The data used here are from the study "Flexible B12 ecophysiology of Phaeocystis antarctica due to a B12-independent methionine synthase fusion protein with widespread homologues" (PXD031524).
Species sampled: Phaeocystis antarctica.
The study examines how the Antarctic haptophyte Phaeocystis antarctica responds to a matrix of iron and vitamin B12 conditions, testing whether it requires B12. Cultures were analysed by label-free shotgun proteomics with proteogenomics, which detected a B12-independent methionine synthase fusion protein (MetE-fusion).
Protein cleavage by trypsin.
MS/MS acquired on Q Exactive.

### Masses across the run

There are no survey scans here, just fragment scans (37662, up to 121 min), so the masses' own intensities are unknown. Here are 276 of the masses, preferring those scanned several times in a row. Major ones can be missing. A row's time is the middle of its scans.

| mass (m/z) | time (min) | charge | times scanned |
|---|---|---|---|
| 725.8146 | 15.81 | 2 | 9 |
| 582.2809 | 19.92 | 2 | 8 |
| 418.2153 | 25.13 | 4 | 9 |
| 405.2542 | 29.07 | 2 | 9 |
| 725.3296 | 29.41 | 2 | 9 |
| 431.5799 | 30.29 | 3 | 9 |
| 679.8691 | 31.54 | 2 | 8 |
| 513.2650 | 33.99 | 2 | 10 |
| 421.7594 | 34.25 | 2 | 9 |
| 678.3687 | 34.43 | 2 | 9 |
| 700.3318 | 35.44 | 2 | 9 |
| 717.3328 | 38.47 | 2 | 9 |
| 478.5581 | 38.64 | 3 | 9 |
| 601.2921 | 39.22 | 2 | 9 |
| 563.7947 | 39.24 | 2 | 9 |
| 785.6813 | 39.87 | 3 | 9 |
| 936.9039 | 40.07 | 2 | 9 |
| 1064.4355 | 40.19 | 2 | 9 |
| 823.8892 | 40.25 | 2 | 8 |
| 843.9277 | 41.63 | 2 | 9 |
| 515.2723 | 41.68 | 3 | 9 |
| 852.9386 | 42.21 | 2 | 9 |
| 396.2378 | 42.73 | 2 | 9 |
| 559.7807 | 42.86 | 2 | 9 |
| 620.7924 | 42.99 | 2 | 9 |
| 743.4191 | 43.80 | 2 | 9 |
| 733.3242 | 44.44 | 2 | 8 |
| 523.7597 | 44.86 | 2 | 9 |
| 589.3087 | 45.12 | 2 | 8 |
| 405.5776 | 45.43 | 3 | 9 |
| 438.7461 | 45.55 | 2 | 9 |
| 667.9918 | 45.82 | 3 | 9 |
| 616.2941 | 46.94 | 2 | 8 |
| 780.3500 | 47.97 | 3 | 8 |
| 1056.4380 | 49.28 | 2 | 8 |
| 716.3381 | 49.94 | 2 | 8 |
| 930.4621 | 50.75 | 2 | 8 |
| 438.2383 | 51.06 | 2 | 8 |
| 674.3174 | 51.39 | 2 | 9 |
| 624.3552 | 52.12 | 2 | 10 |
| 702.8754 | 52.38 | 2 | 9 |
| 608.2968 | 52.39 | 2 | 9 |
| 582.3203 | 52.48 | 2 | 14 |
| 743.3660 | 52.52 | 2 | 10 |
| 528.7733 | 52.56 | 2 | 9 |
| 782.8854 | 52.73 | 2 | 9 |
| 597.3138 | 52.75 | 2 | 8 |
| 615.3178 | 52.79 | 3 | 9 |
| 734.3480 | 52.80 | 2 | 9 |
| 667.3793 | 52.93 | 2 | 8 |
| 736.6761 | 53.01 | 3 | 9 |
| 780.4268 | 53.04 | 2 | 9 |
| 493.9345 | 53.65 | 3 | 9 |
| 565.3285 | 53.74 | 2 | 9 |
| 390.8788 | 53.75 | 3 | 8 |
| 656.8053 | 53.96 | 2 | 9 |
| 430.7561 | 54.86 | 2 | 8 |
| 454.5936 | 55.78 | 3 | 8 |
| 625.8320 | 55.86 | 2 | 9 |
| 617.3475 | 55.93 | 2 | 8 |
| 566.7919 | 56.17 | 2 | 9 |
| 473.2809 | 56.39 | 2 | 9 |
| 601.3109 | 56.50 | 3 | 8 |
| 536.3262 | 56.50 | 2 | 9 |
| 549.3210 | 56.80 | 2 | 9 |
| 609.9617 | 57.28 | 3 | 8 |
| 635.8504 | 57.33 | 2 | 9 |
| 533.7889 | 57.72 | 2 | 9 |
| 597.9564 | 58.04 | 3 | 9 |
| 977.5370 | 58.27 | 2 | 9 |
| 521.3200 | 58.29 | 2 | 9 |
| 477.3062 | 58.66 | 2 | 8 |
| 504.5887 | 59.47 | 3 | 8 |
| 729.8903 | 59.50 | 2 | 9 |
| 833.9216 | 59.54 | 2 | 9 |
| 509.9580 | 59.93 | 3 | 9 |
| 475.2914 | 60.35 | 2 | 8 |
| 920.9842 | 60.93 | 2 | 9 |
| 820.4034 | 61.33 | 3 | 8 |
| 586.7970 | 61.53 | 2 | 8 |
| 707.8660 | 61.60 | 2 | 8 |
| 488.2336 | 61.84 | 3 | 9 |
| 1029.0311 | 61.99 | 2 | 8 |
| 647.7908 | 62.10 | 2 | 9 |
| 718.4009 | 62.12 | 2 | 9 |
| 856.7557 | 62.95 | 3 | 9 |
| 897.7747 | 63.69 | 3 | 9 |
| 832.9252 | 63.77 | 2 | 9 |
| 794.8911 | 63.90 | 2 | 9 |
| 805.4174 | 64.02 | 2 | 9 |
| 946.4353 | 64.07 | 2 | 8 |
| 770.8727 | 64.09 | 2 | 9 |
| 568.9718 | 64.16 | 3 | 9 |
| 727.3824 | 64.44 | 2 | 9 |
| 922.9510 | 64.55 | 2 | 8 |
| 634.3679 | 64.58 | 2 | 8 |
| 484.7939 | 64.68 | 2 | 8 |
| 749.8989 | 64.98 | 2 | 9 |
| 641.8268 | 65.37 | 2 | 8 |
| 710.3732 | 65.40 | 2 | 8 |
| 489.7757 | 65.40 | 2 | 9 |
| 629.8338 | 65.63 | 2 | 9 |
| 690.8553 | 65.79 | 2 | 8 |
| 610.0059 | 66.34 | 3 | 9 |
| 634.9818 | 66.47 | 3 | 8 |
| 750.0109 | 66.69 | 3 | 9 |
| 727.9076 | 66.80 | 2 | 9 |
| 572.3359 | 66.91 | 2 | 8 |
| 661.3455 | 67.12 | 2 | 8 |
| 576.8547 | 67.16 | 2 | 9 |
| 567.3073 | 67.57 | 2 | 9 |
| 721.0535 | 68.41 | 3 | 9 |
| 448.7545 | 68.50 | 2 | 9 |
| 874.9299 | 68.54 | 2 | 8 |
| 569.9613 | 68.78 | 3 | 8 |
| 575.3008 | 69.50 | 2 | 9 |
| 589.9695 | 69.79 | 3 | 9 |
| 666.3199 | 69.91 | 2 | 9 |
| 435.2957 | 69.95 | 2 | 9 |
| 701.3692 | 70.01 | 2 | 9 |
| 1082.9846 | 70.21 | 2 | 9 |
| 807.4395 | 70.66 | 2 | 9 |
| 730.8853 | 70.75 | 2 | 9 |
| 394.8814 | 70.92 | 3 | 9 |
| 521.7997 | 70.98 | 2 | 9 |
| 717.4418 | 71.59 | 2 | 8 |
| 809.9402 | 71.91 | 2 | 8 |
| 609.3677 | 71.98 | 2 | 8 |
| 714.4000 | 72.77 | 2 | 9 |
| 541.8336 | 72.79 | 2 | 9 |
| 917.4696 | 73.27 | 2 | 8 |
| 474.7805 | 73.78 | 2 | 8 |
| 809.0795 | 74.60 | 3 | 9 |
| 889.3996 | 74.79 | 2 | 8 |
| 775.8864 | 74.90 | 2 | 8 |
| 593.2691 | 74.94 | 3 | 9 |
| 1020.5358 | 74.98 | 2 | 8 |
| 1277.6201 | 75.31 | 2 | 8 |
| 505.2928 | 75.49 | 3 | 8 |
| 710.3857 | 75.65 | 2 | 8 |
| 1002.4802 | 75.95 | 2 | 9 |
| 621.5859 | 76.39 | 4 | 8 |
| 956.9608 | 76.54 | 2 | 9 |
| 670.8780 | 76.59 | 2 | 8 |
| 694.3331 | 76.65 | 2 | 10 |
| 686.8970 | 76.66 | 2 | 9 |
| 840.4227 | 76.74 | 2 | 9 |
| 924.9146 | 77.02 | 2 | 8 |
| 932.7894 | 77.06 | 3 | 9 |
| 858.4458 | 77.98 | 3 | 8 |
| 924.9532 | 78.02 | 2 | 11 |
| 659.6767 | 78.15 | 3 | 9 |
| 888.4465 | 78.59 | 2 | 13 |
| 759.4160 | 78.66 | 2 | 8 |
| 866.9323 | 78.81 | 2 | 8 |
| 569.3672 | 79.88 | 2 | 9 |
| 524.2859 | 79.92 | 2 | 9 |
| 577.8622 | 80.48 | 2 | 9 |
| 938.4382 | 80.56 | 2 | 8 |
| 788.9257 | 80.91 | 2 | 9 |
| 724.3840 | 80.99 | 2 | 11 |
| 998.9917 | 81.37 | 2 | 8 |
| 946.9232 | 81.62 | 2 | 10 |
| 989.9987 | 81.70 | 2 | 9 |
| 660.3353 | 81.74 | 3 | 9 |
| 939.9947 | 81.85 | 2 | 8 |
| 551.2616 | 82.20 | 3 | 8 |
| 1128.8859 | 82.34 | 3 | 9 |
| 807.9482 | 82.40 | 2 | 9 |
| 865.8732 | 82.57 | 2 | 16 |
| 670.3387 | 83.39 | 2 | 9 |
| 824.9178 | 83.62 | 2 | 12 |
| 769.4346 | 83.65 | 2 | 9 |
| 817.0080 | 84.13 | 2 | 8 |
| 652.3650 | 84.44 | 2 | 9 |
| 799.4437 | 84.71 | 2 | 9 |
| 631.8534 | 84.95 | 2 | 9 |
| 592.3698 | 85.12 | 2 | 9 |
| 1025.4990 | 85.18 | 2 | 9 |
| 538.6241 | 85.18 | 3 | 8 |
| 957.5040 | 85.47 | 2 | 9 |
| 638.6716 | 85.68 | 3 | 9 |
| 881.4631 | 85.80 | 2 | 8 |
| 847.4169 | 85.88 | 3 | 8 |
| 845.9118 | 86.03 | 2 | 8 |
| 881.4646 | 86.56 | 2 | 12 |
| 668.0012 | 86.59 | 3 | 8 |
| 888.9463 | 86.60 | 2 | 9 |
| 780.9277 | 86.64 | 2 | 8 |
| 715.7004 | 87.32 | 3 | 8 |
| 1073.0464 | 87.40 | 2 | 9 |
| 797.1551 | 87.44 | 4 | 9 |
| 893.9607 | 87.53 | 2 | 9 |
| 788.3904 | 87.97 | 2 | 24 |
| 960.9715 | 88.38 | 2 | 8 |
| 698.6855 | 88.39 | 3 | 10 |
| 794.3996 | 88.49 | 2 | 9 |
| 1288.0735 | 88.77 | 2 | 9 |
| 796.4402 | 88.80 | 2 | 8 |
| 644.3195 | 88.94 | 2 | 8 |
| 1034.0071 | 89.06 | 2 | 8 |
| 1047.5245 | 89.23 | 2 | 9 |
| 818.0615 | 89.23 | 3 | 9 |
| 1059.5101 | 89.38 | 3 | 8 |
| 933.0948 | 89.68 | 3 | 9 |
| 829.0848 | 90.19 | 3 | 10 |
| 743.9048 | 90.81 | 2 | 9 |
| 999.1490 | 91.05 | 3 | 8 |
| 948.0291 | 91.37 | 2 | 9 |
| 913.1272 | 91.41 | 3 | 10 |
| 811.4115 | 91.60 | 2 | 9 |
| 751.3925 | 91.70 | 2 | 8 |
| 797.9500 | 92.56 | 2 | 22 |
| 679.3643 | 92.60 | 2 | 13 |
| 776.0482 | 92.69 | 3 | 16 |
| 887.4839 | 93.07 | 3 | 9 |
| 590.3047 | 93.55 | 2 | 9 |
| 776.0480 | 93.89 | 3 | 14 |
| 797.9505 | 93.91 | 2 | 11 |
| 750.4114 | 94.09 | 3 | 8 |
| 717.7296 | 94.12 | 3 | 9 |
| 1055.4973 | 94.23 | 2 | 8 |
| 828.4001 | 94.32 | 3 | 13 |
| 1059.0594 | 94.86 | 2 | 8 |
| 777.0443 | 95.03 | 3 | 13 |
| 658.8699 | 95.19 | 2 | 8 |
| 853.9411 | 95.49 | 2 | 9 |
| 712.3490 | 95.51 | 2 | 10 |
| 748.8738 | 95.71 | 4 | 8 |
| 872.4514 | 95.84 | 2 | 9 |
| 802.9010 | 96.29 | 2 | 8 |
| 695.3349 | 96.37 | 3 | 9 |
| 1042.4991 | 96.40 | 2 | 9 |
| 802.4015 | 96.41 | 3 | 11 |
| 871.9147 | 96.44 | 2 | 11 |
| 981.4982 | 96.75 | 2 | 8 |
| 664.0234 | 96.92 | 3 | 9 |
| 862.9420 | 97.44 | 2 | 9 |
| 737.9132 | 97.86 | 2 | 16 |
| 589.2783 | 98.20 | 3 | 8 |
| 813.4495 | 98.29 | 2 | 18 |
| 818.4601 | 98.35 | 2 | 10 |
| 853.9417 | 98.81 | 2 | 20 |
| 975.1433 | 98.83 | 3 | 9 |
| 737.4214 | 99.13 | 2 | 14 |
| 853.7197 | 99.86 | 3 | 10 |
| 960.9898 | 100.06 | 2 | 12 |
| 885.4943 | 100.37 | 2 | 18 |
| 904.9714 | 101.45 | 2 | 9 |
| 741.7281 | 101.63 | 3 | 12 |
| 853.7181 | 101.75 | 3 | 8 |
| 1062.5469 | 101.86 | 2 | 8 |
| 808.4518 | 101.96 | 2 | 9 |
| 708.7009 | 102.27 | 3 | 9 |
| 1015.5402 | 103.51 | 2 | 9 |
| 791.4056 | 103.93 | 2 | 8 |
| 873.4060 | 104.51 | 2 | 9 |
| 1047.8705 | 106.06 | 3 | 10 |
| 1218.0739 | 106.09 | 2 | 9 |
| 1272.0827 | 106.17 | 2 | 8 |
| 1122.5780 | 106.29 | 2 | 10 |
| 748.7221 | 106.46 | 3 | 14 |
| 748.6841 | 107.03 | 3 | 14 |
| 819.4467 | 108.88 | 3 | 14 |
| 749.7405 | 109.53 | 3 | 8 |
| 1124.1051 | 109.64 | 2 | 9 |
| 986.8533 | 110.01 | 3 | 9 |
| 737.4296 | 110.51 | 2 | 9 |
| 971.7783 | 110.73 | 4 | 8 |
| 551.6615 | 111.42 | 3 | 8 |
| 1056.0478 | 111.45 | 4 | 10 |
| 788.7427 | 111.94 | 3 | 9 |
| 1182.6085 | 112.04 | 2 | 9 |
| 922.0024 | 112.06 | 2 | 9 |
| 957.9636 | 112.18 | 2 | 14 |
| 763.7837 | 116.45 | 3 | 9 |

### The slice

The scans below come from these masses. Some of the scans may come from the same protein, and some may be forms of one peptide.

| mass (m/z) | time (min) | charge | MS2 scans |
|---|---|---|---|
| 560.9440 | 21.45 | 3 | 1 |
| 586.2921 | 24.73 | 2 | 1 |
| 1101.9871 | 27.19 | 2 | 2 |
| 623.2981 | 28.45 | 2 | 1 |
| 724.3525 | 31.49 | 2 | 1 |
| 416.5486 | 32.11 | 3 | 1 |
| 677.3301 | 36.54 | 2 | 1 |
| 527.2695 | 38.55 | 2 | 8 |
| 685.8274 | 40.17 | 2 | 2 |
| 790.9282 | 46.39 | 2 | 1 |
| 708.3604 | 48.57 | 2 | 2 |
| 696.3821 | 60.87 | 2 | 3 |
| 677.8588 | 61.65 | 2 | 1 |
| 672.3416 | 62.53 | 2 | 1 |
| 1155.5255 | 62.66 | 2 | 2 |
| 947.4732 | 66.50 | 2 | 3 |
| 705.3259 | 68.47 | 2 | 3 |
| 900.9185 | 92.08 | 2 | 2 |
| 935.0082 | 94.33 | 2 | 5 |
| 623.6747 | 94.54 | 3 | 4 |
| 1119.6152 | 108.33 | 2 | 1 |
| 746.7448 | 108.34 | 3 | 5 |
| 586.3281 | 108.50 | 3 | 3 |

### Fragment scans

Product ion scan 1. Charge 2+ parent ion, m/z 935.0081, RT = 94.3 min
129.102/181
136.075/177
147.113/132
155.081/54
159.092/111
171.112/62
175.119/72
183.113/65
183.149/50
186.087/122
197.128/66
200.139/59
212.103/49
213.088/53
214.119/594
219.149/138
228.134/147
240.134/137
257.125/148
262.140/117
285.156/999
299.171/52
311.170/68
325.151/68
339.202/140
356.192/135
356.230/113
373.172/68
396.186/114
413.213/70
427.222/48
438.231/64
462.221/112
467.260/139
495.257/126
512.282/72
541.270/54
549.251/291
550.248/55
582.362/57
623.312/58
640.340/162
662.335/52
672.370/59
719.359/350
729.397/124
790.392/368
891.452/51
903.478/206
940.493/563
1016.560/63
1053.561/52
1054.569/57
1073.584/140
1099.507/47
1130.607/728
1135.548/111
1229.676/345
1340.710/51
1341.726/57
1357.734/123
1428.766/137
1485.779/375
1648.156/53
Interpretation: VNAVGAQVGGLLAGLSAEDK
Match probability: 99%
Matched peaks: 129.102 (y(1)-H2O+), 147.113 (y(1)+), 171.112 (AV internal), 186.087 (NA internal), 200.139 (QV-CO internal), 214.119 (b(2)+), 228.134 (QV internal), 257.125 (GAQ internal), 262.140 (y(2)+), 285.156 (b(3)+), 299.171 (AQV internal), 356.192 (VGAQ internal), 373.172 (y(3)-H2O+), 462.221 (y(4)+), 495.257 (b(6)-NH3+), 512.282 (b(6)+), 549.251 (y(5)+), 623.312 (b(7)-NH3+), 640.340 (b(7)+), 662.335 (y(6)+), 719.359 (y(7)+), 790.392 (y(8)+), 903.478 (y(9)+), 1016.560 (y(10)+), 1073.584 (y(11)+), 1130.607 (y(12)+), 1229.676 (y(13)+), 1340.710 (y(14)-NH3+), 1357.734 (y(14)+), 1428.766 (y(15)+), 1485.779 (y(16)+)

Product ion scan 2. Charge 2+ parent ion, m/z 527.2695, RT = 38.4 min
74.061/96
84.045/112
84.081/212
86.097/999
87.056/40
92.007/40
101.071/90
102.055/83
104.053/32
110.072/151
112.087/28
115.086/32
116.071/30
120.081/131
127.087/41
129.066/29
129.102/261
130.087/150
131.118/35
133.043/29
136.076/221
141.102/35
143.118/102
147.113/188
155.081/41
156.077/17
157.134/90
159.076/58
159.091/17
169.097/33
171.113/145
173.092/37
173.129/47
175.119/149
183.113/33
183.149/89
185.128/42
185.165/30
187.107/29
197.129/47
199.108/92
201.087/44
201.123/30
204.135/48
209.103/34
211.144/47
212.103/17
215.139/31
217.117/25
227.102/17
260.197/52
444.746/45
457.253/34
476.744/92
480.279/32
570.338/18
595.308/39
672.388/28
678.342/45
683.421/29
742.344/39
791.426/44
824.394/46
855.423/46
Interpretation: no confident match

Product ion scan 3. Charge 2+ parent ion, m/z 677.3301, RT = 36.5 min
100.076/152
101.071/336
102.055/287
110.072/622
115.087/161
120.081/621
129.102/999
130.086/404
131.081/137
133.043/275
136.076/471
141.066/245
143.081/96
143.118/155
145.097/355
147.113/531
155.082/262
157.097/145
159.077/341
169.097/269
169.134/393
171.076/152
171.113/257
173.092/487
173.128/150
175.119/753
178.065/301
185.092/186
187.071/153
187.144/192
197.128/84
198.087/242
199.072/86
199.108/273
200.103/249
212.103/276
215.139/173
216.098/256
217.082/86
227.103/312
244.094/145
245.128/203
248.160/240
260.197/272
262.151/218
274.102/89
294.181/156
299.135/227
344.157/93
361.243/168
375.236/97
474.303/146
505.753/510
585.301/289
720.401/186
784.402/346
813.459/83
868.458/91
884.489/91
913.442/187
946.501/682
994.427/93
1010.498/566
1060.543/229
Interpretation: ATGNPEYM[Oxidation]VSIR
Match probability: 99%
Matched peaks: 102.055 (immonium E), 136.076 (immonium Y), 145.097 (a(2)+), 155.082 (b(2)-H2O+), 173.092 (b(2)+), 175.119 (y(1)+), 212.103 (b(3)-H2O+), 344.157 (b(4)+), 375.236 (y(3)+), 474.303 (y(4)+), 505.753 (y(8)++), 720.401 (y(6)-CH4SO+), 784.402 (y(6)+), 913.442 (y(7)+), 946.501 (y(8)-CH4SO+), 1010.498 (y(8)+), 1060.543 (y(9)-CH4SO+)

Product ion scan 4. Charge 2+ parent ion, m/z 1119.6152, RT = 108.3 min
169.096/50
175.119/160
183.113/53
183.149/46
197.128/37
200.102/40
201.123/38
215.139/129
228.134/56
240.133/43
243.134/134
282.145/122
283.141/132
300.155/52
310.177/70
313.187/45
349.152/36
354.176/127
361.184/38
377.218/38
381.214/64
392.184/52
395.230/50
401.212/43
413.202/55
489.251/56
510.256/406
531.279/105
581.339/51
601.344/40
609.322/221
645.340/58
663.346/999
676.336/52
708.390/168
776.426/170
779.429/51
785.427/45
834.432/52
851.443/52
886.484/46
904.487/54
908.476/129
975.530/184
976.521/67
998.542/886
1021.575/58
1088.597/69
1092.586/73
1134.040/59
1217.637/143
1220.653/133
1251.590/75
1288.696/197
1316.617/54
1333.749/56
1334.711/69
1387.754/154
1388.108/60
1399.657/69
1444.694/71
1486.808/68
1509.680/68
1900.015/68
Interpretation: ELPPSLDVVAELAQLPGQAYK
Match probability: 90%
Matched peaks: 183.113 (SL-H2O internal), 200.102 (AQ internal), 201.123 (SL internal), 215.139 (a(2)+), 243.134 (b(2)+), 282.145 (PPS internal), 283.141 (PGQ internal), 300.155 (VAE internal), 310.177 (y(2)+), 313.187 (LAQ internal), 354.176 (PGQA internal), 381.214 (y(3)+), 395.230 (LPPS internal), 413.202 (PSLD internal), 510.256 (PPSLD internal), 609.322 (y(11)++), 663.346 (y(6)+), 776.426 (y(7)+), 851.443 (b(8)+), 904.487 (y(8)+), 975.530 (y(9)+), 998.542 (y(19)++), 1021.575 (b(10)+), 1088.597 (y(10)+), 1217.637 (y(11)+), 1288.696 (y(12)+), 1334.711 (b(13)+), 1387.754 (y(13)+), 1486.808 (y(14)+)

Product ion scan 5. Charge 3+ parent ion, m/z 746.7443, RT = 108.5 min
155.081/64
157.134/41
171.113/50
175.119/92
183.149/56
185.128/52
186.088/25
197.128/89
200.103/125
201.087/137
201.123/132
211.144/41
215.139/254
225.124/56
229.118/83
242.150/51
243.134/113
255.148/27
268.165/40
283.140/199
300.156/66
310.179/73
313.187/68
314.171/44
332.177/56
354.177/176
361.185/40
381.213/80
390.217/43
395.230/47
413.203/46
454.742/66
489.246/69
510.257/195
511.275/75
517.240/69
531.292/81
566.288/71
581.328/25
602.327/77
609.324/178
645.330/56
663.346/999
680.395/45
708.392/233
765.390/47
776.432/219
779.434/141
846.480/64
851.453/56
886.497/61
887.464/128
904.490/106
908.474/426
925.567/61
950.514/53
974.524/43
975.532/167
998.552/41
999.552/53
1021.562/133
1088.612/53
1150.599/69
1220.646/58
The same neutral mass as scan 4, at another charge and at about the same time. The peaks in common include that scan's y(3)+, y(6)+, y(7)+, y(8)+, y(9)+, y(10)+, y(11)++ and y(19)++.
Interpretation: ELPPSLDVVAELAQLPGQAYK
Match probability: 99%
Matched peaks: 155.081 (PG internal), 157.134 (LA-CO internal), 171.113 (VA internal), 183.149 (LP-CO internal), 185.128 (LA internal), 186.088 (GQ internal), 200.103 (AQ internal), 201.087 (AE internal), 201.123 (SL internal), 211.144 (LP internal), 215.139 (a(2)+), 225.124 (b(2)-H2O+), 229.118 (LD internal), 242.150 (QL internal), 243.134 (b(2)+), 268.165 (LPG internal), 283.140 (PGQ internal), 300.156 (VAE internal), 310.179 (y(2)+), 313.187 (LAQ internal), 314.171 (DVV internal), 332.177 (y(6)++), 354.177 (PGQA internal), 381.213 (y(3)+), 395.230 (LPPS internal), 413.203 (PSLD internal), 510.257 (PPSLD internal), 517.240 (PGQAY internal), 566.288 (y(5)+), 609.324 (y(11)++), 663.346 (y(6)+), 776.432 (y(7)+), 851.453 (b(8)+), 887.464 (y(8)-NH3+), 904.490 (y(8)+), 950.514 (b(9)+), 975.532 (y(9)+), 998.552 (y(19)++), 1021.562 (b(10)+), 1088.612 (y(10)+), 1150.599 (b(11)+)

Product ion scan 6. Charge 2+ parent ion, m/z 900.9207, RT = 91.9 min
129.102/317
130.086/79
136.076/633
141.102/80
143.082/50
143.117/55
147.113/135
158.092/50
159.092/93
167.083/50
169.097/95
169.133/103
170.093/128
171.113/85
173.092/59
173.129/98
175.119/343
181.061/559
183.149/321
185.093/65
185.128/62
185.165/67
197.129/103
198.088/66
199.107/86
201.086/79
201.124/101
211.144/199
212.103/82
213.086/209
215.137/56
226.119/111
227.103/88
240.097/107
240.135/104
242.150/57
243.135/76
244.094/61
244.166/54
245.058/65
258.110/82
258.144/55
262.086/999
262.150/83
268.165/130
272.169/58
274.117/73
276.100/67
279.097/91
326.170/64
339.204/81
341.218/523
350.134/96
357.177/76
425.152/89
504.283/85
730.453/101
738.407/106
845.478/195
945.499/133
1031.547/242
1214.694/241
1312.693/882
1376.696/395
Interpretation: NM[Oxidation]YPTM[Oxidation]WDLLELSR
Match probability: 99%
Matched peaks: 136.076 (immonium Y), 158.092 (y(1)-NH3+), 159.092 (immonium W), 175.119 (y(1)+), 198.088 (b(2)-CH4SO+), 245.058 (b(2)-NH3+), 262.086 (b(2)+), 262.150 (y(2)+), 425.152 (b(3)+), 504.283 (y(4)+), 730.453 (y(6)+), 845.478 (y(7)+), 1031.547 (y(8)+), 1312.693 (y(11)-CH4SO+), 1376.696 (y(11)+)

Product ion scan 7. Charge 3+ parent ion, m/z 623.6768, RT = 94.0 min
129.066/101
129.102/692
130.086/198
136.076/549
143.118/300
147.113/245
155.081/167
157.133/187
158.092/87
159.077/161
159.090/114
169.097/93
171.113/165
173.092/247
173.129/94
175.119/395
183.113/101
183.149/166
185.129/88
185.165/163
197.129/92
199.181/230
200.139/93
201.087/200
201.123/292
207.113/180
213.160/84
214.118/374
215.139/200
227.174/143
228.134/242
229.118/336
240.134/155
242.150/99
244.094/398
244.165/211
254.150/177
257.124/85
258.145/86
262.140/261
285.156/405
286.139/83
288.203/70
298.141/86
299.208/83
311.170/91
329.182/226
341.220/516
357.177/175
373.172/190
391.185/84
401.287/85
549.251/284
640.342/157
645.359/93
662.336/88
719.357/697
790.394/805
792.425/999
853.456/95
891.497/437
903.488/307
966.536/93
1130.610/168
Same neutral mass as scan 1, in a different charge state and at about the same time. Shared peaks include scan 1's b(7)+, y(1)+, y(2)+, y(5)+, y(6)+, y(7)+, y(8)+ and y(12)+.
Interpretation: VNAVGAQVGGLLAGLSAEDK
Match probability: 99%
Matched peaks: 129.102 (y(1)-H2O+), 130.086 (y(1)-NH3+), 147.113 (y(1)+), 214.118 (b(2)+), 228.134 (AVG internal), 240.134 (GLS-H2O internal), 242.150 (LAG internal), 257.124 (GAQ internal), 258.145 (GLS internal), 262.140 (y(2)+), 285.156 (b(3)+), 329.182 (AGLS internal), 341.220 (GGLL internal), 373.172 (y(3)-H2O+), 391.185 (y(3)+), 549.251 (y(5)+), 640.342 (b(7)+), 662.336 (y(6)+), 719.357 (y(7)+), 790.394 (y(8)+), 853.456 (b(10)+), 966.536 (b(11)+), 1130.610 (y(12)+)

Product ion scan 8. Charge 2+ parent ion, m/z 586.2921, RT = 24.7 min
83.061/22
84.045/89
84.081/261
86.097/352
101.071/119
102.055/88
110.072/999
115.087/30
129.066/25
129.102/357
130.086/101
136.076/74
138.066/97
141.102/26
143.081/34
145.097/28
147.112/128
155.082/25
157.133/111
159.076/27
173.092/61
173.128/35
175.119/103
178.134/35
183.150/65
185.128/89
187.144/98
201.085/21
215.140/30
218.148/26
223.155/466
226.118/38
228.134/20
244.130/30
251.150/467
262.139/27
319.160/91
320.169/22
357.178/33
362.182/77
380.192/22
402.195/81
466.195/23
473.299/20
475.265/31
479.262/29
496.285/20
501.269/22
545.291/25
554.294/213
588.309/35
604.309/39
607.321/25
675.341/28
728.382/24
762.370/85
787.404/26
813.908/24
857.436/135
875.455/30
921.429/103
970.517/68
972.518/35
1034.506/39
Interpretation: HLEVQVM[Oxidation]GDK
Match probability: 99%
Matched peaks: 84.045 (immonium E-H2O), 84.081 (immonium K-NH3), 86.097 (immonium L/I), 101.071 (immonium Q), 102.055 (immonium E), 110.072 (immonium H), 129.102 (y(1)-H2O+), 130.086 (y(1)-NH3+), 147.112 (y(1)+), 223.155 (a(2)+), 228.134 (VQ internal), 244.130 (y(2)-H2O+), 251.150 (b(2)+), 262.139 (y(2)+), 319.160 (y(3)+), 357.178 (EVQ internal), 362.182 (b(3)-H2O+), 380.192 (b(3)+), 402.195 (y(4)-CH4SO+), 466.195 (y(4)+), 479.262 (b(4)+), 501.269 (y(5)-CH4SO+), 554.294 (parent-CH4SO++), 607.321 (b(5)+), 857.436 (y(8)-CH4SO+), 921.429 (y(8)+), 970.517 (y(9)-CH4SO+), 1034.506 (y(9)+)

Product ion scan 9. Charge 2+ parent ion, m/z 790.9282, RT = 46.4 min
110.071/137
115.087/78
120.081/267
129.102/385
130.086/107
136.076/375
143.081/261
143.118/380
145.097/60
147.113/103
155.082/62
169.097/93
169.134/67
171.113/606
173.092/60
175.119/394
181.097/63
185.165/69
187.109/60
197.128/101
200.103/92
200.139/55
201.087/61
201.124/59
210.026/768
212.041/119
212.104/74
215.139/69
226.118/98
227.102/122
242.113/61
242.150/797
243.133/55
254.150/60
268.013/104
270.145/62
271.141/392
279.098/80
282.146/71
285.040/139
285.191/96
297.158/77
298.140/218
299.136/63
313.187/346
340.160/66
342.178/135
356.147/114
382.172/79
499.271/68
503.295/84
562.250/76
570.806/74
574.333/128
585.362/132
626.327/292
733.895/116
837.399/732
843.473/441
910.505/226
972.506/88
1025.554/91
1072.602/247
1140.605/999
Interpretation: AVAAQPAEPTAAWVAK
Match probability: 99%
Matched peaks: 129.102 (y(1)-H2O+), 130.086 (y(1)-NH3+), 143.118 (a(2)+), 147.113 (y(1)+), 171.113 (b(2)+), 200.139 (y(2)-H2O+), 201.124 (y(2)-NH3+), 242.150 (b(3)+), 270.145 (PTA internal), 271.141 (AAQ internal), 285.191 (a(4)+), 297.158 (AQP internal), 298.140 (PAE internal), 313.187 (b(4)+), 503.295 (y(4)+), 570.806 (y(11)++), 574.333 (y(5)+), 626.327 (y(12)-NH3++), 843.473 (y(8)+), 972.506 (y(9)+), 1140.605 (y(11)+)

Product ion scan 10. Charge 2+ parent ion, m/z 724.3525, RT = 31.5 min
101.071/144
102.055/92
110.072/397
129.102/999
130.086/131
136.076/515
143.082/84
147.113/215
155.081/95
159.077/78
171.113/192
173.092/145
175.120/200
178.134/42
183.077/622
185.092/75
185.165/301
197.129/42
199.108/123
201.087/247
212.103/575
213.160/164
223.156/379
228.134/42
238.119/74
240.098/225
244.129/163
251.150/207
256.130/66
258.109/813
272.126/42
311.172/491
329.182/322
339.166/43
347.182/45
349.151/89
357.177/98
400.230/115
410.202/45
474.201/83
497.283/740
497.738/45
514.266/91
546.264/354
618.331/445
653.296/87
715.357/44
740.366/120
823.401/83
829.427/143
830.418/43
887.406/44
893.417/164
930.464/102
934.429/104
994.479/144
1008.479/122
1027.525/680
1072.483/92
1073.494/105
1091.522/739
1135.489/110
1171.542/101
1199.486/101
Interpretation: EAGVPTGAM[Oxidation]PC[Carbamidomethyl]TLK
Match probability: 99%
Matched peaks: 102.055 (a(1)+), 129.102 (y(1)-H2O+), 130.086 (y(1)-NH3+), 147.113 (y(1)+), 173.092 (a(2)+), 183.077 (b(2)-H2O+), 201.087 (b(2)+), 228.134 (AGV internal), 238.119 (PTG-H2O internal), 240.098 (b(3)-H2O+), 256.130 (PTG internal), 258.109 (b(3)+), 329.182 (a(4)+), 339.166 (b(4)-H2O+), 357.177 (b(4)+), 474.201 (PTGAM[Oxidation] internal), 497.738 (y(9)++), 514.266 (y(10)-CH4SO++), 546.264 (y(10)++), 618.331 (y(5)+), 829.427 (y(8)-CH4SO+), 893.417 (y(8)+), 994.479 (y(9)+), 1027.525 (y(10)-CH4SO+), 1091.522 (y(10)+)

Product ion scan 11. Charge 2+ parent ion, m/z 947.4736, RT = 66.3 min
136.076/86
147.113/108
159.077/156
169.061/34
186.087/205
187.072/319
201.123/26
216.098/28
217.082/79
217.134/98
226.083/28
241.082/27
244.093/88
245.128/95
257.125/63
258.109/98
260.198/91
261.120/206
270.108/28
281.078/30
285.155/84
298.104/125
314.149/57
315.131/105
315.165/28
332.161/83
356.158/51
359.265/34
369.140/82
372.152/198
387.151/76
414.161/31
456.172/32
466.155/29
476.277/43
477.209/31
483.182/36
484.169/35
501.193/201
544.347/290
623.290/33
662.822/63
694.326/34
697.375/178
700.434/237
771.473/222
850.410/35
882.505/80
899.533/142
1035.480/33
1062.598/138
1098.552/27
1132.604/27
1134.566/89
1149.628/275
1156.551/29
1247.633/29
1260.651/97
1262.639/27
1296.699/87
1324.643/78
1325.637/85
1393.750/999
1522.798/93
Interpretation: DAGQEPFSYQAGVGQVIK
Match probability: 99%
Matched peaks: 136.076 (immonium Y), 147.113 (y(1)+), 159.077 (a(2)+), 169.061 (b(2)-H2O+), 186.087 (GQ internal), 187.072 (b(2)+), 216.098 (a(3)+), 217.134 (PF-CO internal), 226.083 (b(3)-H2O+), 244.093 (b(3)+), 245.128 (PF internal), 257.125 (AGQ internal), 258.109 (QE internal), 260.198 (y(2)+), 285.155 (VGQ internal), 314.149 (PFS-H2O internal), 315.131 (GQE internal), 332.161 (PFS internal), 359.265 (y(3)+), 372.152 (b(4)+), 483.182 (b(5)-H2O+), 484.169 (b(5)-NH3+), 501.193 (b(5)+), 544.347 (y(5)+), 697.375 (y(13)++), 700.434 (y(7)+), 771.473 (y(8)+), 882.505 (y(9)-NH3+), 899.533 (y(9)+), 1062.598 (y(10)+), 1132.604 (y(11)-NH3+), 1149.628 (y(11)+), 1296.699 (y(12)+), 1393.750 (y(13)+), 1522.798 (y(14)+)

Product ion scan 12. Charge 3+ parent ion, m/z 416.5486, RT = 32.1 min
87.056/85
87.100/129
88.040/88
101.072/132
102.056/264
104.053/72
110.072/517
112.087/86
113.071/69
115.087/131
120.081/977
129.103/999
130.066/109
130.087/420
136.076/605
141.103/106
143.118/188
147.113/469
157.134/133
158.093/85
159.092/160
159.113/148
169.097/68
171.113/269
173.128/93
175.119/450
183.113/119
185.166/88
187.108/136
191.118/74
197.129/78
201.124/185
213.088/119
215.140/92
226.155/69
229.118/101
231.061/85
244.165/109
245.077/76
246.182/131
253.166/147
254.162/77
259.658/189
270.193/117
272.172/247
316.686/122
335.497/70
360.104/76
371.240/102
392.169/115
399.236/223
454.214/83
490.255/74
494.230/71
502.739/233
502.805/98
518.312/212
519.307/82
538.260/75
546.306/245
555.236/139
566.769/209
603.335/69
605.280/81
Interpretation: LREFPDDEVK
Match probability: 99%
Matched peaks: 88.040 (immonium D), 102.056 (immonium E), 112.087 (immonium R-NH3), 120.081 (immonium F), 129.103 (y(1)-H2O+), 130.087 (y(1)-NH3+), 147.113 (y(1)+), 191.118 (b(3)-H2O++), 246.182 (y(2)+), 253.166 (b(2)-NH3+), 270.193 (b(2)+), 360.104 (DDE internal), 371.240 (a(3)+), 399.236 (b(3)+), 490.255 (y(4)+), 518.312 (a(4)+), 546.306 (b(4)+), 605.280 (y(5)+)

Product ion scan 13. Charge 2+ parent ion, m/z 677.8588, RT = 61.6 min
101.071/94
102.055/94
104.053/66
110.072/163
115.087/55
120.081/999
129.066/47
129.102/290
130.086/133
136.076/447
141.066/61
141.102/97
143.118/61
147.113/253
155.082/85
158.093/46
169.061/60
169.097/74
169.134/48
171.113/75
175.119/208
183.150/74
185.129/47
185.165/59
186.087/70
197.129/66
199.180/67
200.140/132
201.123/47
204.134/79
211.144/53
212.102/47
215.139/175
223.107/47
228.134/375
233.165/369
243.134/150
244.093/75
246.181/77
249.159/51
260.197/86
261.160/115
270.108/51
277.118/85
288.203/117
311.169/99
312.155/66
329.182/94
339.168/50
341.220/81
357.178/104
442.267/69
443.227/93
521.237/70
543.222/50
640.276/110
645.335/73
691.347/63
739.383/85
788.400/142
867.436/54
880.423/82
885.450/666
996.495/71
Interpretation: GGILEPPGIC[Carbamidomethyl]DVK
Match probability: 99%
Matched peaks: 102.055 (immonium E), 129.102 (y(1)-H2O+), 130.086 (y(1)-NH3+), 147.113 (y(1)+), 200.140 (a(3)+), 228.134 (b(3)+), 246.181 (y(2)+), 341.220 (b(4)+), 443.227 (y(8)++), 521.237 (y(4)+), 543.222 (PGIC[Carbamidomethyl]D internal), 640.276 (PPGIC[Carbamidomethyl]D internal), 691.347 (y(6)+), 788.400 (y(7)+), 867.436 (y(8)-H2O+), 885.450 (y(8)+), 996.495 (y(9)-H2O+)

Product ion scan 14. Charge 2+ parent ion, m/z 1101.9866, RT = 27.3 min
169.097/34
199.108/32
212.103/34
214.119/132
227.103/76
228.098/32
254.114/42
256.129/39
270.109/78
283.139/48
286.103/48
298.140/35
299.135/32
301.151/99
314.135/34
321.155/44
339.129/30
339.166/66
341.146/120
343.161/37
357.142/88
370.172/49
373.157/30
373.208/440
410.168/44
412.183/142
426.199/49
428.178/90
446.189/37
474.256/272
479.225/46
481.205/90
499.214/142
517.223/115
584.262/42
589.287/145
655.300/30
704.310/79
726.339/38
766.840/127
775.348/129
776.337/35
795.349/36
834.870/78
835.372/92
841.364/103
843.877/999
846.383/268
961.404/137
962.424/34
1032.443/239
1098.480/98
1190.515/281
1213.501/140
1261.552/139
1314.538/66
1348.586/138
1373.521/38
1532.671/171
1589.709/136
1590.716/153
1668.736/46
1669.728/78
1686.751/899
Interpretation: AAASSEPGPSSASAADAADDTPEK
Match probability: 99%
Matched peaks: 199.108 (TP internal), 214.119 (b(3)+), 227.103 (EP internal), 283.139 (b(4)-H2O+), 301.151 (b(4)+), 314.135 (SEP internal), 339.166 (PGPS internal), 343.161 (PSSA internal), 370.172 (b(5)-H2O+), 373.208 (y(3)+), 426.199 (PGPSS internal), 474.256 (y(4)+), 499.214 (b(6)-H2O+), 517.223 (b(6)+), 589.287 (y(5)+), 704.310 (y(6)+), 766.840 (y(16)++), 775.348 (y(7)+), 795.349 (y(17)++), 834.870 (y(18)-H2O++), 835.372 (y(18)-H2O++ iso1), 843.877 (y(18)++), 846.383 (y(8)+), 961.404 (y(9)+), 1032.443 (y(10)+), 1190.515 (y(12)+), 1261.552 (y(13)+), 1348.586 (y(14)+), 1532.671 (y(16)+), 1668.736 (y(18)-H2O+), 1669.728 (y(18)-NH3+), 1686.751 (y(18)+)

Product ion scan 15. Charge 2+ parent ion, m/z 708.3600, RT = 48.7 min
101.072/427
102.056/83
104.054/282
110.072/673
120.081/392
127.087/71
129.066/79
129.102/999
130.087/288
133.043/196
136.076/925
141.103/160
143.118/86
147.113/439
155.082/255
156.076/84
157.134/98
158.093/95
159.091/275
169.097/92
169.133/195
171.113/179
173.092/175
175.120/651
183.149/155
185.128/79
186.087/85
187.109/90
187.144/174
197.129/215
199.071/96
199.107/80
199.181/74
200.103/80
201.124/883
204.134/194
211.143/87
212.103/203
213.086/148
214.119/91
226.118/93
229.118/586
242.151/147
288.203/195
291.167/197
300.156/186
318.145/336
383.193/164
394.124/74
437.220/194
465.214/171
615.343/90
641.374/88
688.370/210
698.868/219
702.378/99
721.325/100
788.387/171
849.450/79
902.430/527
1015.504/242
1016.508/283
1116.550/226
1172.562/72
Interpretation: DLATLNENEAGLR
Match probability: 99%
Matched peaks: 102.056 (immonium E), 158.093 (y(1)-NH3+), 175.120 (y(1)+), 201.124 (a(2)+), 229.118 (b(2)+), 242.151 (AGL internal), 288.203 (y(2)+), 300.156 (b(3)+), 383.193 (b(4)-H2O+), 788.387 (y(7)+), 902.430 (y(8)+), 1015.504 (y(9)+), 1016.508 (y(9)+ iso1), 1116.550 (y(10)+)

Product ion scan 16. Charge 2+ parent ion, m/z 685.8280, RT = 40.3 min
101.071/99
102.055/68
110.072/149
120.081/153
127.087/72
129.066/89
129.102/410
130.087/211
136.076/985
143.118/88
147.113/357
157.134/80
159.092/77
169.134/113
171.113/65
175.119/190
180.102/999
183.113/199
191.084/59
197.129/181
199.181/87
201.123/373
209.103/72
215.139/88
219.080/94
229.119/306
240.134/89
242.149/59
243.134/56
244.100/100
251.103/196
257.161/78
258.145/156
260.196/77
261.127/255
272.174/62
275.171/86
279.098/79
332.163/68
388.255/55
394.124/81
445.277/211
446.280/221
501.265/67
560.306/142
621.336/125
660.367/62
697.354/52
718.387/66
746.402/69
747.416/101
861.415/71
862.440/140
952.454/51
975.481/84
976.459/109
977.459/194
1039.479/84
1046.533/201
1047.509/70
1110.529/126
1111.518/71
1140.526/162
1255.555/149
Interpretation: LM[Oxidation]ASSM[Oxidation]SGQWLK
Match probability: 99%
Matched peaks: 101.071 (immonium Q), 129.102 (y(1)-H2O+), 130.087 (y(1)-NH3+), 147.113 (y(1)+), 159.092 (immonium W), 197.129 (b(2)-CH4SO+), 260.196 (y(2)+), 261.127 (b(2)+), 332.163 (b(3)+), 446.280 (y(3)+), 718.387 (y(6)+), 952.454 (y(8)+), 1039.479 (y(9)+), 1110.529 (y(10)+)

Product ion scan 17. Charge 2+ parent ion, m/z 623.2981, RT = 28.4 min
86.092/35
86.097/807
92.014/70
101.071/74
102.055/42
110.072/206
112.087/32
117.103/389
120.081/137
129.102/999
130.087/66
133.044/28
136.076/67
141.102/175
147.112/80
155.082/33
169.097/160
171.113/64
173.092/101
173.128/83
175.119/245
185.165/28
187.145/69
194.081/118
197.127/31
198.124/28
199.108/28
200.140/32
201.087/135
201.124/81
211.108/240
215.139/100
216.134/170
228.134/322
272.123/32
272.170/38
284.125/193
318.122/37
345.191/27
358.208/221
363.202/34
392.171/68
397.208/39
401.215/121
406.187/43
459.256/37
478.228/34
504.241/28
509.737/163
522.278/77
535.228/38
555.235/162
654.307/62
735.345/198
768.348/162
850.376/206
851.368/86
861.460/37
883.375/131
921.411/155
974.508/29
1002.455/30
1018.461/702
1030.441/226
Interpretation: VQPADLSEAC[Carbamidomethyl]R
Match probability: 99%
Matched peaks: 86.097 (immonium L/I), 101.071 (immonium Q), 102.055 (immonium E), 112.087 (immonium R-NH3), 133.044 (immonium C(cam)), 175.119 (y(1)+), 200.140 (a(2)+), 211.108 (b(2)-NH3+), 228.134 (b(2)+), 284.125 (PAD internal), 318.122 (y(2)-NH3+), 397.208 (PADL internal), 406.187 (y(3)+), 509.737 (y(9)++), 535.228 (y(4)+), 735.345 (y(6)+), 850.376 (y(7)+), 921.411 (y(8)+), 1018.461 (y(9)+)

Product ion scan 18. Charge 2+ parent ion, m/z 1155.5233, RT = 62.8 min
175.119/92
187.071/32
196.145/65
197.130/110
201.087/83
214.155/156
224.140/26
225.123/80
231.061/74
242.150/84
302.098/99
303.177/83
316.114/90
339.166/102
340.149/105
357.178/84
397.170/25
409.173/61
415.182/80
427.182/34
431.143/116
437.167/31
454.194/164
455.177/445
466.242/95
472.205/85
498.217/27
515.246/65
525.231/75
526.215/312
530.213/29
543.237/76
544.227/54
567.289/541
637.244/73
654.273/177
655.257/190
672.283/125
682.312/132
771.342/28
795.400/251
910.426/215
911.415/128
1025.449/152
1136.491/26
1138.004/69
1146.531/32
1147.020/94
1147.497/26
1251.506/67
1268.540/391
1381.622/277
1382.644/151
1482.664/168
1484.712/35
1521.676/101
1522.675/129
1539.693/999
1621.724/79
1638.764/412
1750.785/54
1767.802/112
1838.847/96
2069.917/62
Interpretation: QLDDAEVGTLNEDDLDTYQR
Match probability: 99%
Matched peaks: 175.119 (y(1)+), 187.071 (DA internal), 201.087 (AE internal), 214.155 (a(2)+), 224.140 (b(2)-H2O+), 225.123 (b(2)-NH3+), 231.061 (DD internal), 242.150 (b(2)+), 302.098 (DDA internal), 303.177 (y(2)+), 316.114 (DAE internal), 339.166 (b(3)-H2O+), 340.149 (b(3)-NH3+), 357.178 (b(3)+), 415.182 (LDDA internal), 431.143 (DDAE internal), 454.194 (b(4)-H2O+), 455.177 (b(4)-NH3+), 466.242 (y(3)+), 472.205 (b(4)+), 515.246 (a(5)+), 525.231 (b(5)-H2O+), 526.215 (b(5)-NH3+), 543.237 (b(5)+), 567.289 (y(4)+), 654.273 (b(6)-H2O+), 655.257 (b(6)-NH3+), 672.283 (b(6)+), 682.312 (y(5)+), 771.342 (b(7)+), 795.400 (y(6)+), 910.426 (y(7)+), 911.415 (b(9)-H2O+), 1025.449 (y(8)+), 1136.491 (y(9)-H2O+), 1146.531 (parent-H2O++), 1147.020 (parent-NH3++), 1251.506 (y(10)-NH3+), 1268.540 (y(10)+), 1381.622 (y(11)+), 1482.664 (y(12)+), 1521.676 (y(13)-H2O+), 1522.675 (y(13)-NH3+), 1539.693 (y(13)+), 1621.724 (y(14)-NH3+), 1638.764 (y(14)+), 1750.785 (y(15)-NH3+), 1767.802 (y(15)+), 1838.847 (y(16)+)

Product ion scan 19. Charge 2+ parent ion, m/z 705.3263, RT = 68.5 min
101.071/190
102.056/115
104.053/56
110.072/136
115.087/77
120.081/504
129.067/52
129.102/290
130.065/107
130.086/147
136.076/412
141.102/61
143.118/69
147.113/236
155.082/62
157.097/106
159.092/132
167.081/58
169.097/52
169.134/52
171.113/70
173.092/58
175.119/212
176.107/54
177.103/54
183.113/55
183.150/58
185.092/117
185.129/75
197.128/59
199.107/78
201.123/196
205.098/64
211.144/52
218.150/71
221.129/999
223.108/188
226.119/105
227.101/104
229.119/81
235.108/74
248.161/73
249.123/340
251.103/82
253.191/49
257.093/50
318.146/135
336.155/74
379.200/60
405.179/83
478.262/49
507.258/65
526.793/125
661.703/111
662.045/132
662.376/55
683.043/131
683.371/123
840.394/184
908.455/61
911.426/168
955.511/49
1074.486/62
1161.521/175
Interpretation: TFSYAGFEQMTK
Match probability: 99%
Matched peaks: 101.071 (immonium Q), 102.056 (immonium E), 104.053 (immonium M), 120.081 (immonium F), 129.067 (AG internal), 129.102 (y(1)-H2O+), 130.086 (y(1)-NH3+), 136.076 (immonium Y), 147.113 (y(1)+), 177.103 (GF-CO internal), 205.098 (GF internal), 221.129 (a(2)+), 223.108 (SY-CO internal), 235.108 (FS internal), 248.161 (y(2)+), 249.123 (b(2)+), 251.103 (SY internal), 318.146 (b(3)-H2O+), 336.155 (b(3)+), 379.200 (y(3)+), 405.179 (FEQ internal), 507.258 (y(4)+), 840.394 (y(7)+), 911.426 (y(8)+), 1074.486 (y(9)+), 1161.521 (y(10)+)

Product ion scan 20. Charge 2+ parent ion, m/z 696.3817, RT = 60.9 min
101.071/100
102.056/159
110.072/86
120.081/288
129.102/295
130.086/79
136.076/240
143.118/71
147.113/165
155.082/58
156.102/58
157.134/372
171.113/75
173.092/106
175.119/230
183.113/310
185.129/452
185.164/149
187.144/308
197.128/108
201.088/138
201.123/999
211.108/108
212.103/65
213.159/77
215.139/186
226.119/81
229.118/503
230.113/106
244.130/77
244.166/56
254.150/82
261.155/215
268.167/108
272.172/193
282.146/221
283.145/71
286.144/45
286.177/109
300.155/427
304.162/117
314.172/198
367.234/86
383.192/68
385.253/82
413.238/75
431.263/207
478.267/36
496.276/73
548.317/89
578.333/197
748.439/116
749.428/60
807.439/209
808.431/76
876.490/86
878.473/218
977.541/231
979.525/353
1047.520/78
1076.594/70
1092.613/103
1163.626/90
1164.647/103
Interpretation: EVALTATQFGLNK
Match probability: 99%
Matched peaks: 101.071 (immonium Q), 102.056 (a(1)+), 120.081 (immonium F), 129.102 (y(1)-H2O+), 130.086 (y(1)-NH3+), 143.118 (VA-CO internal), 147.113 (y(1)+), 155.082 (TA-H2O internal), 171.113 (VA internal), 173.092 (TA internal), 187.144 (LT-CO internal), 197.128 (LT-H2O internal), 201.123 (a(2)+), 211.108 (b(2)-H2O+), 212.103 (TQ-H2O internal), 215.139 (LT internal), 229.118 (b(2)+), 230.113 (TQ internal), 244.130 (y(2)-NH3+), 261.155 (y(2)+), 268.167 (ALT-H2O internal), 282.146 (b(3)-H2O+), 286.177 (ALT internal), 300.155 (b(3)+), 413.238 (b(4)+), 431.263 (y(4)+), 496.276 (b(5)-H2O+), 578.333 (y(5)+), 807.439 (y(7)+), 878.473 (y(8)+), 979.525 (y(9)+), 1092.613 (y(10)+), 1163.626 (y(11)+)
Another precursor seems to contribute: IAEVTQSIYIPR (2+, m/z 695.39): 175.119 (y(1)+), 185.129 (b(2)+), 272.172 (y(2)+), 314.172 (b(3)+), 548.317 (y(4)+), 748.439 (y(6)+), 876.490 (y(7)+), 977.541 (y(8)+)

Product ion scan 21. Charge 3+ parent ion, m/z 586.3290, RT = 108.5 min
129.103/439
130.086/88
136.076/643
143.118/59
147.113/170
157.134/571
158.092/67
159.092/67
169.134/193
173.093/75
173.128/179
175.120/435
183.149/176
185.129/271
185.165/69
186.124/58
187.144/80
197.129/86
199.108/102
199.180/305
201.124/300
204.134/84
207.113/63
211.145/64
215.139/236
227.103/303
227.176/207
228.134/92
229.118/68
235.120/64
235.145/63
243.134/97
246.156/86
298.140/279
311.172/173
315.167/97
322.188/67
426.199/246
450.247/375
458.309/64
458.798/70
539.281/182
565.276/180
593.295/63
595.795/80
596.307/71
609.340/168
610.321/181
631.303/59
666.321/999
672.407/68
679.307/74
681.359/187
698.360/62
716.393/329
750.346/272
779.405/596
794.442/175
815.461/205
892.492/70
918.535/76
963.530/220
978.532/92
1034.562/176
Interpretation: ALPEAQLAALITDQFR
Match probability: 90%
Matched peaks: 157.134 (a(2)+), 158.092 (y(1)-NH3+), 175.120 (y(1)+), 185.129 (b(2)+), 298.140 (PEA internal), 322.188 (y(2)+), 426.199 (PEAQ internal), 450.247 (y(3)+), 539.281 (PEAQL internal), 565.276 (y(4)+), 593.295 (b(6)-NH3+), 610.321 (b(6)+), 666.321 (y(5)+), 779.405 (y(6)+), 794.442 (b(8)+), 892.492 (y(7)+), 963.530 (y(8)+), 1034.562 (y(9)+)

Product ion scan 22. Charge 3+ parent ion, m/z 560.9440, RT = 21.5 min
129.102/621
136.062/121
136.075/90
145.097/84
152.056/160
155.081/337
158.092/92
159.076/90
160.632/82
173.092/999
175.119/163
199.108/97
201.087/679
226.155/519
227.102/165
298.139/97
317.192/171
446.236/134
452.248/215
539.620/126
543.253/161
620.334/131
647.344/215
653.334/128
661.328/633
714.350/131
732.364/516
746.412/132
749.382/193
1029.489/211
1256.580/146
Interpretation: AEPKPEPAEATNEAAR
Match probability: 99%
Matched peaks: 158.092 (y(1)-NH3+), 173.092 (a(2)+), 175.119 (y(1)+), 199.108 (EP-CO internal), 201.087 (b(2)+), 226.155 (PK internal), 227.102 (EP internal), 298.139 (b(3)+), 317.192 (y(3)+), 446.236 (y(4)+), 452.248 (EPKP internal), 543.253 (y(5)-NH3+), 661.328 (y(6)+), 714.350 (y(7)-H2O+), 732.364 (y(7)+), 749.382 (b(7)+), 1029.489 (y(10)+)

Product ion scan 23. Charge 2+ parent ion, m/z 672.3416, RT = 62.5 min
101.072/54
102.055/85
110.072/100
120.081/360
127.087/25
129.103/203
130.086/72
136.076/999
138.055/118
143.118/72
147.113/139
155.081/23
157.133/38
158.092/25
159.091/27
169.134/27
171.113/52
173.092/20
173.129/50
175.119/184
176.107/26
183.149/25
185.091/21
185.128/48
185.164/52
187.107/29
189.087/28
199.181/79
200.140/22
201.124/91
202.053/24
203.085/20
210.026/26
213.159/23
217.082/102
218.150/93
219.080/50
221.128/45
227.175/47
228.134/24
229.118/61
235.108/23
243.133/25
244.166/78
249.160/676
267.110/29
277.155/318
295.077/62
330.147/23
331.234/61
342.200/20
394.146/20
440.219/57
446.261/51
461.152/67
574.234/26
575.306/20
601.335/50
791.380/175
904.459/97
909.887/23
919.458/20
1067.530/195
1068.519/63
Interpretation: YLYLSEEDLAK
Match probability: 99%
Matched peaks: 102.055 (immonium E), 129.103 (y(1)-H2O+), 130.086 (y(1)-NH3+), 136.076 (immonium Y), 147.113 (y(1)+), 157.133 (LA-CO internal), 185.128 (LA internal), 189.087 (SE-CO internal), 200.140 (y(2)-H2O+), 201.124 (y(2)-NH3+), 217.082 (SE internal), 218.150 (y(2)+), 229.118 (DL internal), 249.160 (a(2)+), 277.155 (b(2)+), 331.234 (y(3)+), 440.219 (b(3)+), 446.261 (y(4)+), 461.152 (SEED internal), 575.306 (y(5)+), 791.380 (y(7)+), 904.459 (y(8)+), 1067.530 (y(9)+)

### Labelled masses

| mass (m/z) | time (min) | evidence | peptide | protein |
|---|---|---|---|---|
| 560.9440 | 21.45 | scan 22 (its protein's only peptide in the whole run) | AEPKPEPAEATNEAAR | TFIIS-type domain-containing protein (A0A7S0NFZ8) (rests on one peptide) |
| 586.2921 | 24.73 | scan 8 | HLEVQVM[Oxidation]GDK | Acetyl-CoA carboxylase (A0A7S0HNJ0) |
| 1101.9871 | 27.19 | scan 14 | AAASSEPGPSSASAADAADDTPEK | Calnexin (A0A7S0EX73) |
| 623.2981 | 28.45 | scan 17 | VQPADLSEAC[Carbamidomethyl]R | UBA domain-containing protein (A0A7S0H8L3) |
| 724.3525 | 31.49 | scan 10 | EAGVPTGAM[Oxidation]PC[Carbamidomethyl]TLK | Coatomer subunit gamma (A0A7S0ENX7) |
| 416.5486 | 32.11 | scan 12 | LREFPDDEVK | Photosystem II reaction center Psb28 protein (A0A7S0EVK7) |
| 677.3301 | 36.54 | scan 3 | ATGNPEYM[Oxidation]VSIR | Photosystem II reaction center Psb28 protein (A0A7S0EVK7) |
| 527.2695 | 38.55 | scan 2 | no label | - |
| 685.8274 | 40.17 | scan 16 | LM[Oxidation]ASSM[Oxidation]SGQWLK | Acetyl-CoA carboxylase (A0A7S0HNJ0) |
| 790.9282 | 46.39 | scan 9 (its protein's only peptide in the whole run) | AVAAQPAEPTAAWVAK | Uncharacterized protein (A0A7S0E774) (rests on one peptide) |
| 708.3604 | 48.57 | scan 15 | DLATLNENEAGLR | UBA domain-containing protein (A0A7S0H8L3) |
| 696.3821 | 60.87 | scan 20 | EVALTATQFGLNK | Acetyl-CoA carboxylase (A0A7S0HNJ0) |
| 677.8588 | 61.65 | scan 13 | GGILEPPGIC[Carbamidomethyl]DVK | Acetyl-CoA carboxylase (A0A7S0HNJ0) |
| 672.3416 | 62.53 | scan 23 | YLYLSEEDLAK | Acetyl-CoA carboxylase (A0A7S0HNJ0) |
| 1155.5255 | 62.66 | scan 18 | QLDDAEVGTLNEDDLDTYQR | UBA domain-containing protein (A0A7S0H8L3) |
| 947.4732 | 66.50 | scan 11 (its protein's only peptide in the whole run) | DAGQEPFSYQAGVGQVIK | peptidylprolyl isomerase (A0A7S0HK47) (rests on one peptide) |
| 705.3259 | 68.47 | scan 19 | TFSYAGFEQMTK | T-complex protein 1 subunit eta (A0A7S0EGC6) |
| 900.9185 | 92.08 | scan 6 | NM[Oxidation]YPTM[Oxidation]WDLLELSR | Acetyl-CoA carboxylase (A0A7S0HNJ0) |
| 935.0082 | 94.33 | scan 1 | VNAVGAQVGGLLAGLSAEDK | Acetyl-CoA carboxylase (A0A7S0HNJ0) |
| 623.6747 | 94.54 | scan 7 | VNAVGAQVGGLLAGLSAEDK | Acetyl-CoA carboxylase (A0A7S0HNJ0) |
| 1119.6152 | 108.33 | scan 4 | ELPPSLDVVAELAQLPGQAYK | Acetyl-CoA carboxylase (A0A7S0HNJ0) |
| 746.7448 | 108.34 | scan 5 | ELPPSLDVVAELAQLPGQAYK | Acetyl-CoA carboxylase (A0A7S0HNJ0) |
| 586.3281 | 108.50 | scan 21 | ALPEAQLAALITDQFR | glutamate--tRNA ligase (A0A7S0EZM0) |

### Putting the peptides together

- Scans 1, 4, 5, 6, 7, 8, 13, 16, 20 and 23: 8 peptides of Acetyl-CoA carboxylase (PANT1444_LOCUS14218, A0A7S0HNJ0). These scans cover residues 349-358, 1053-1086, 1286-1299, 1436-1447, 1653-1663, 2017-2029 and 2186-2205 of its 2212 residues.
- Scans 3 and 12: 2 peptides of Photosystem II reaction center Psb28 protein (PANT1444_LOCUS13724, A0A7S0EVK7). These scans cover residues 69-80 and 142-151 of its 180 residues.
- Scans 15, 17 and 18: 3 peptides of UBA domain-containing protein (PANT1444_LOCUS2832, A0A7S0H8L3). These scans cover residues 99-109, 131-150 and 250-262 of its 296 residues.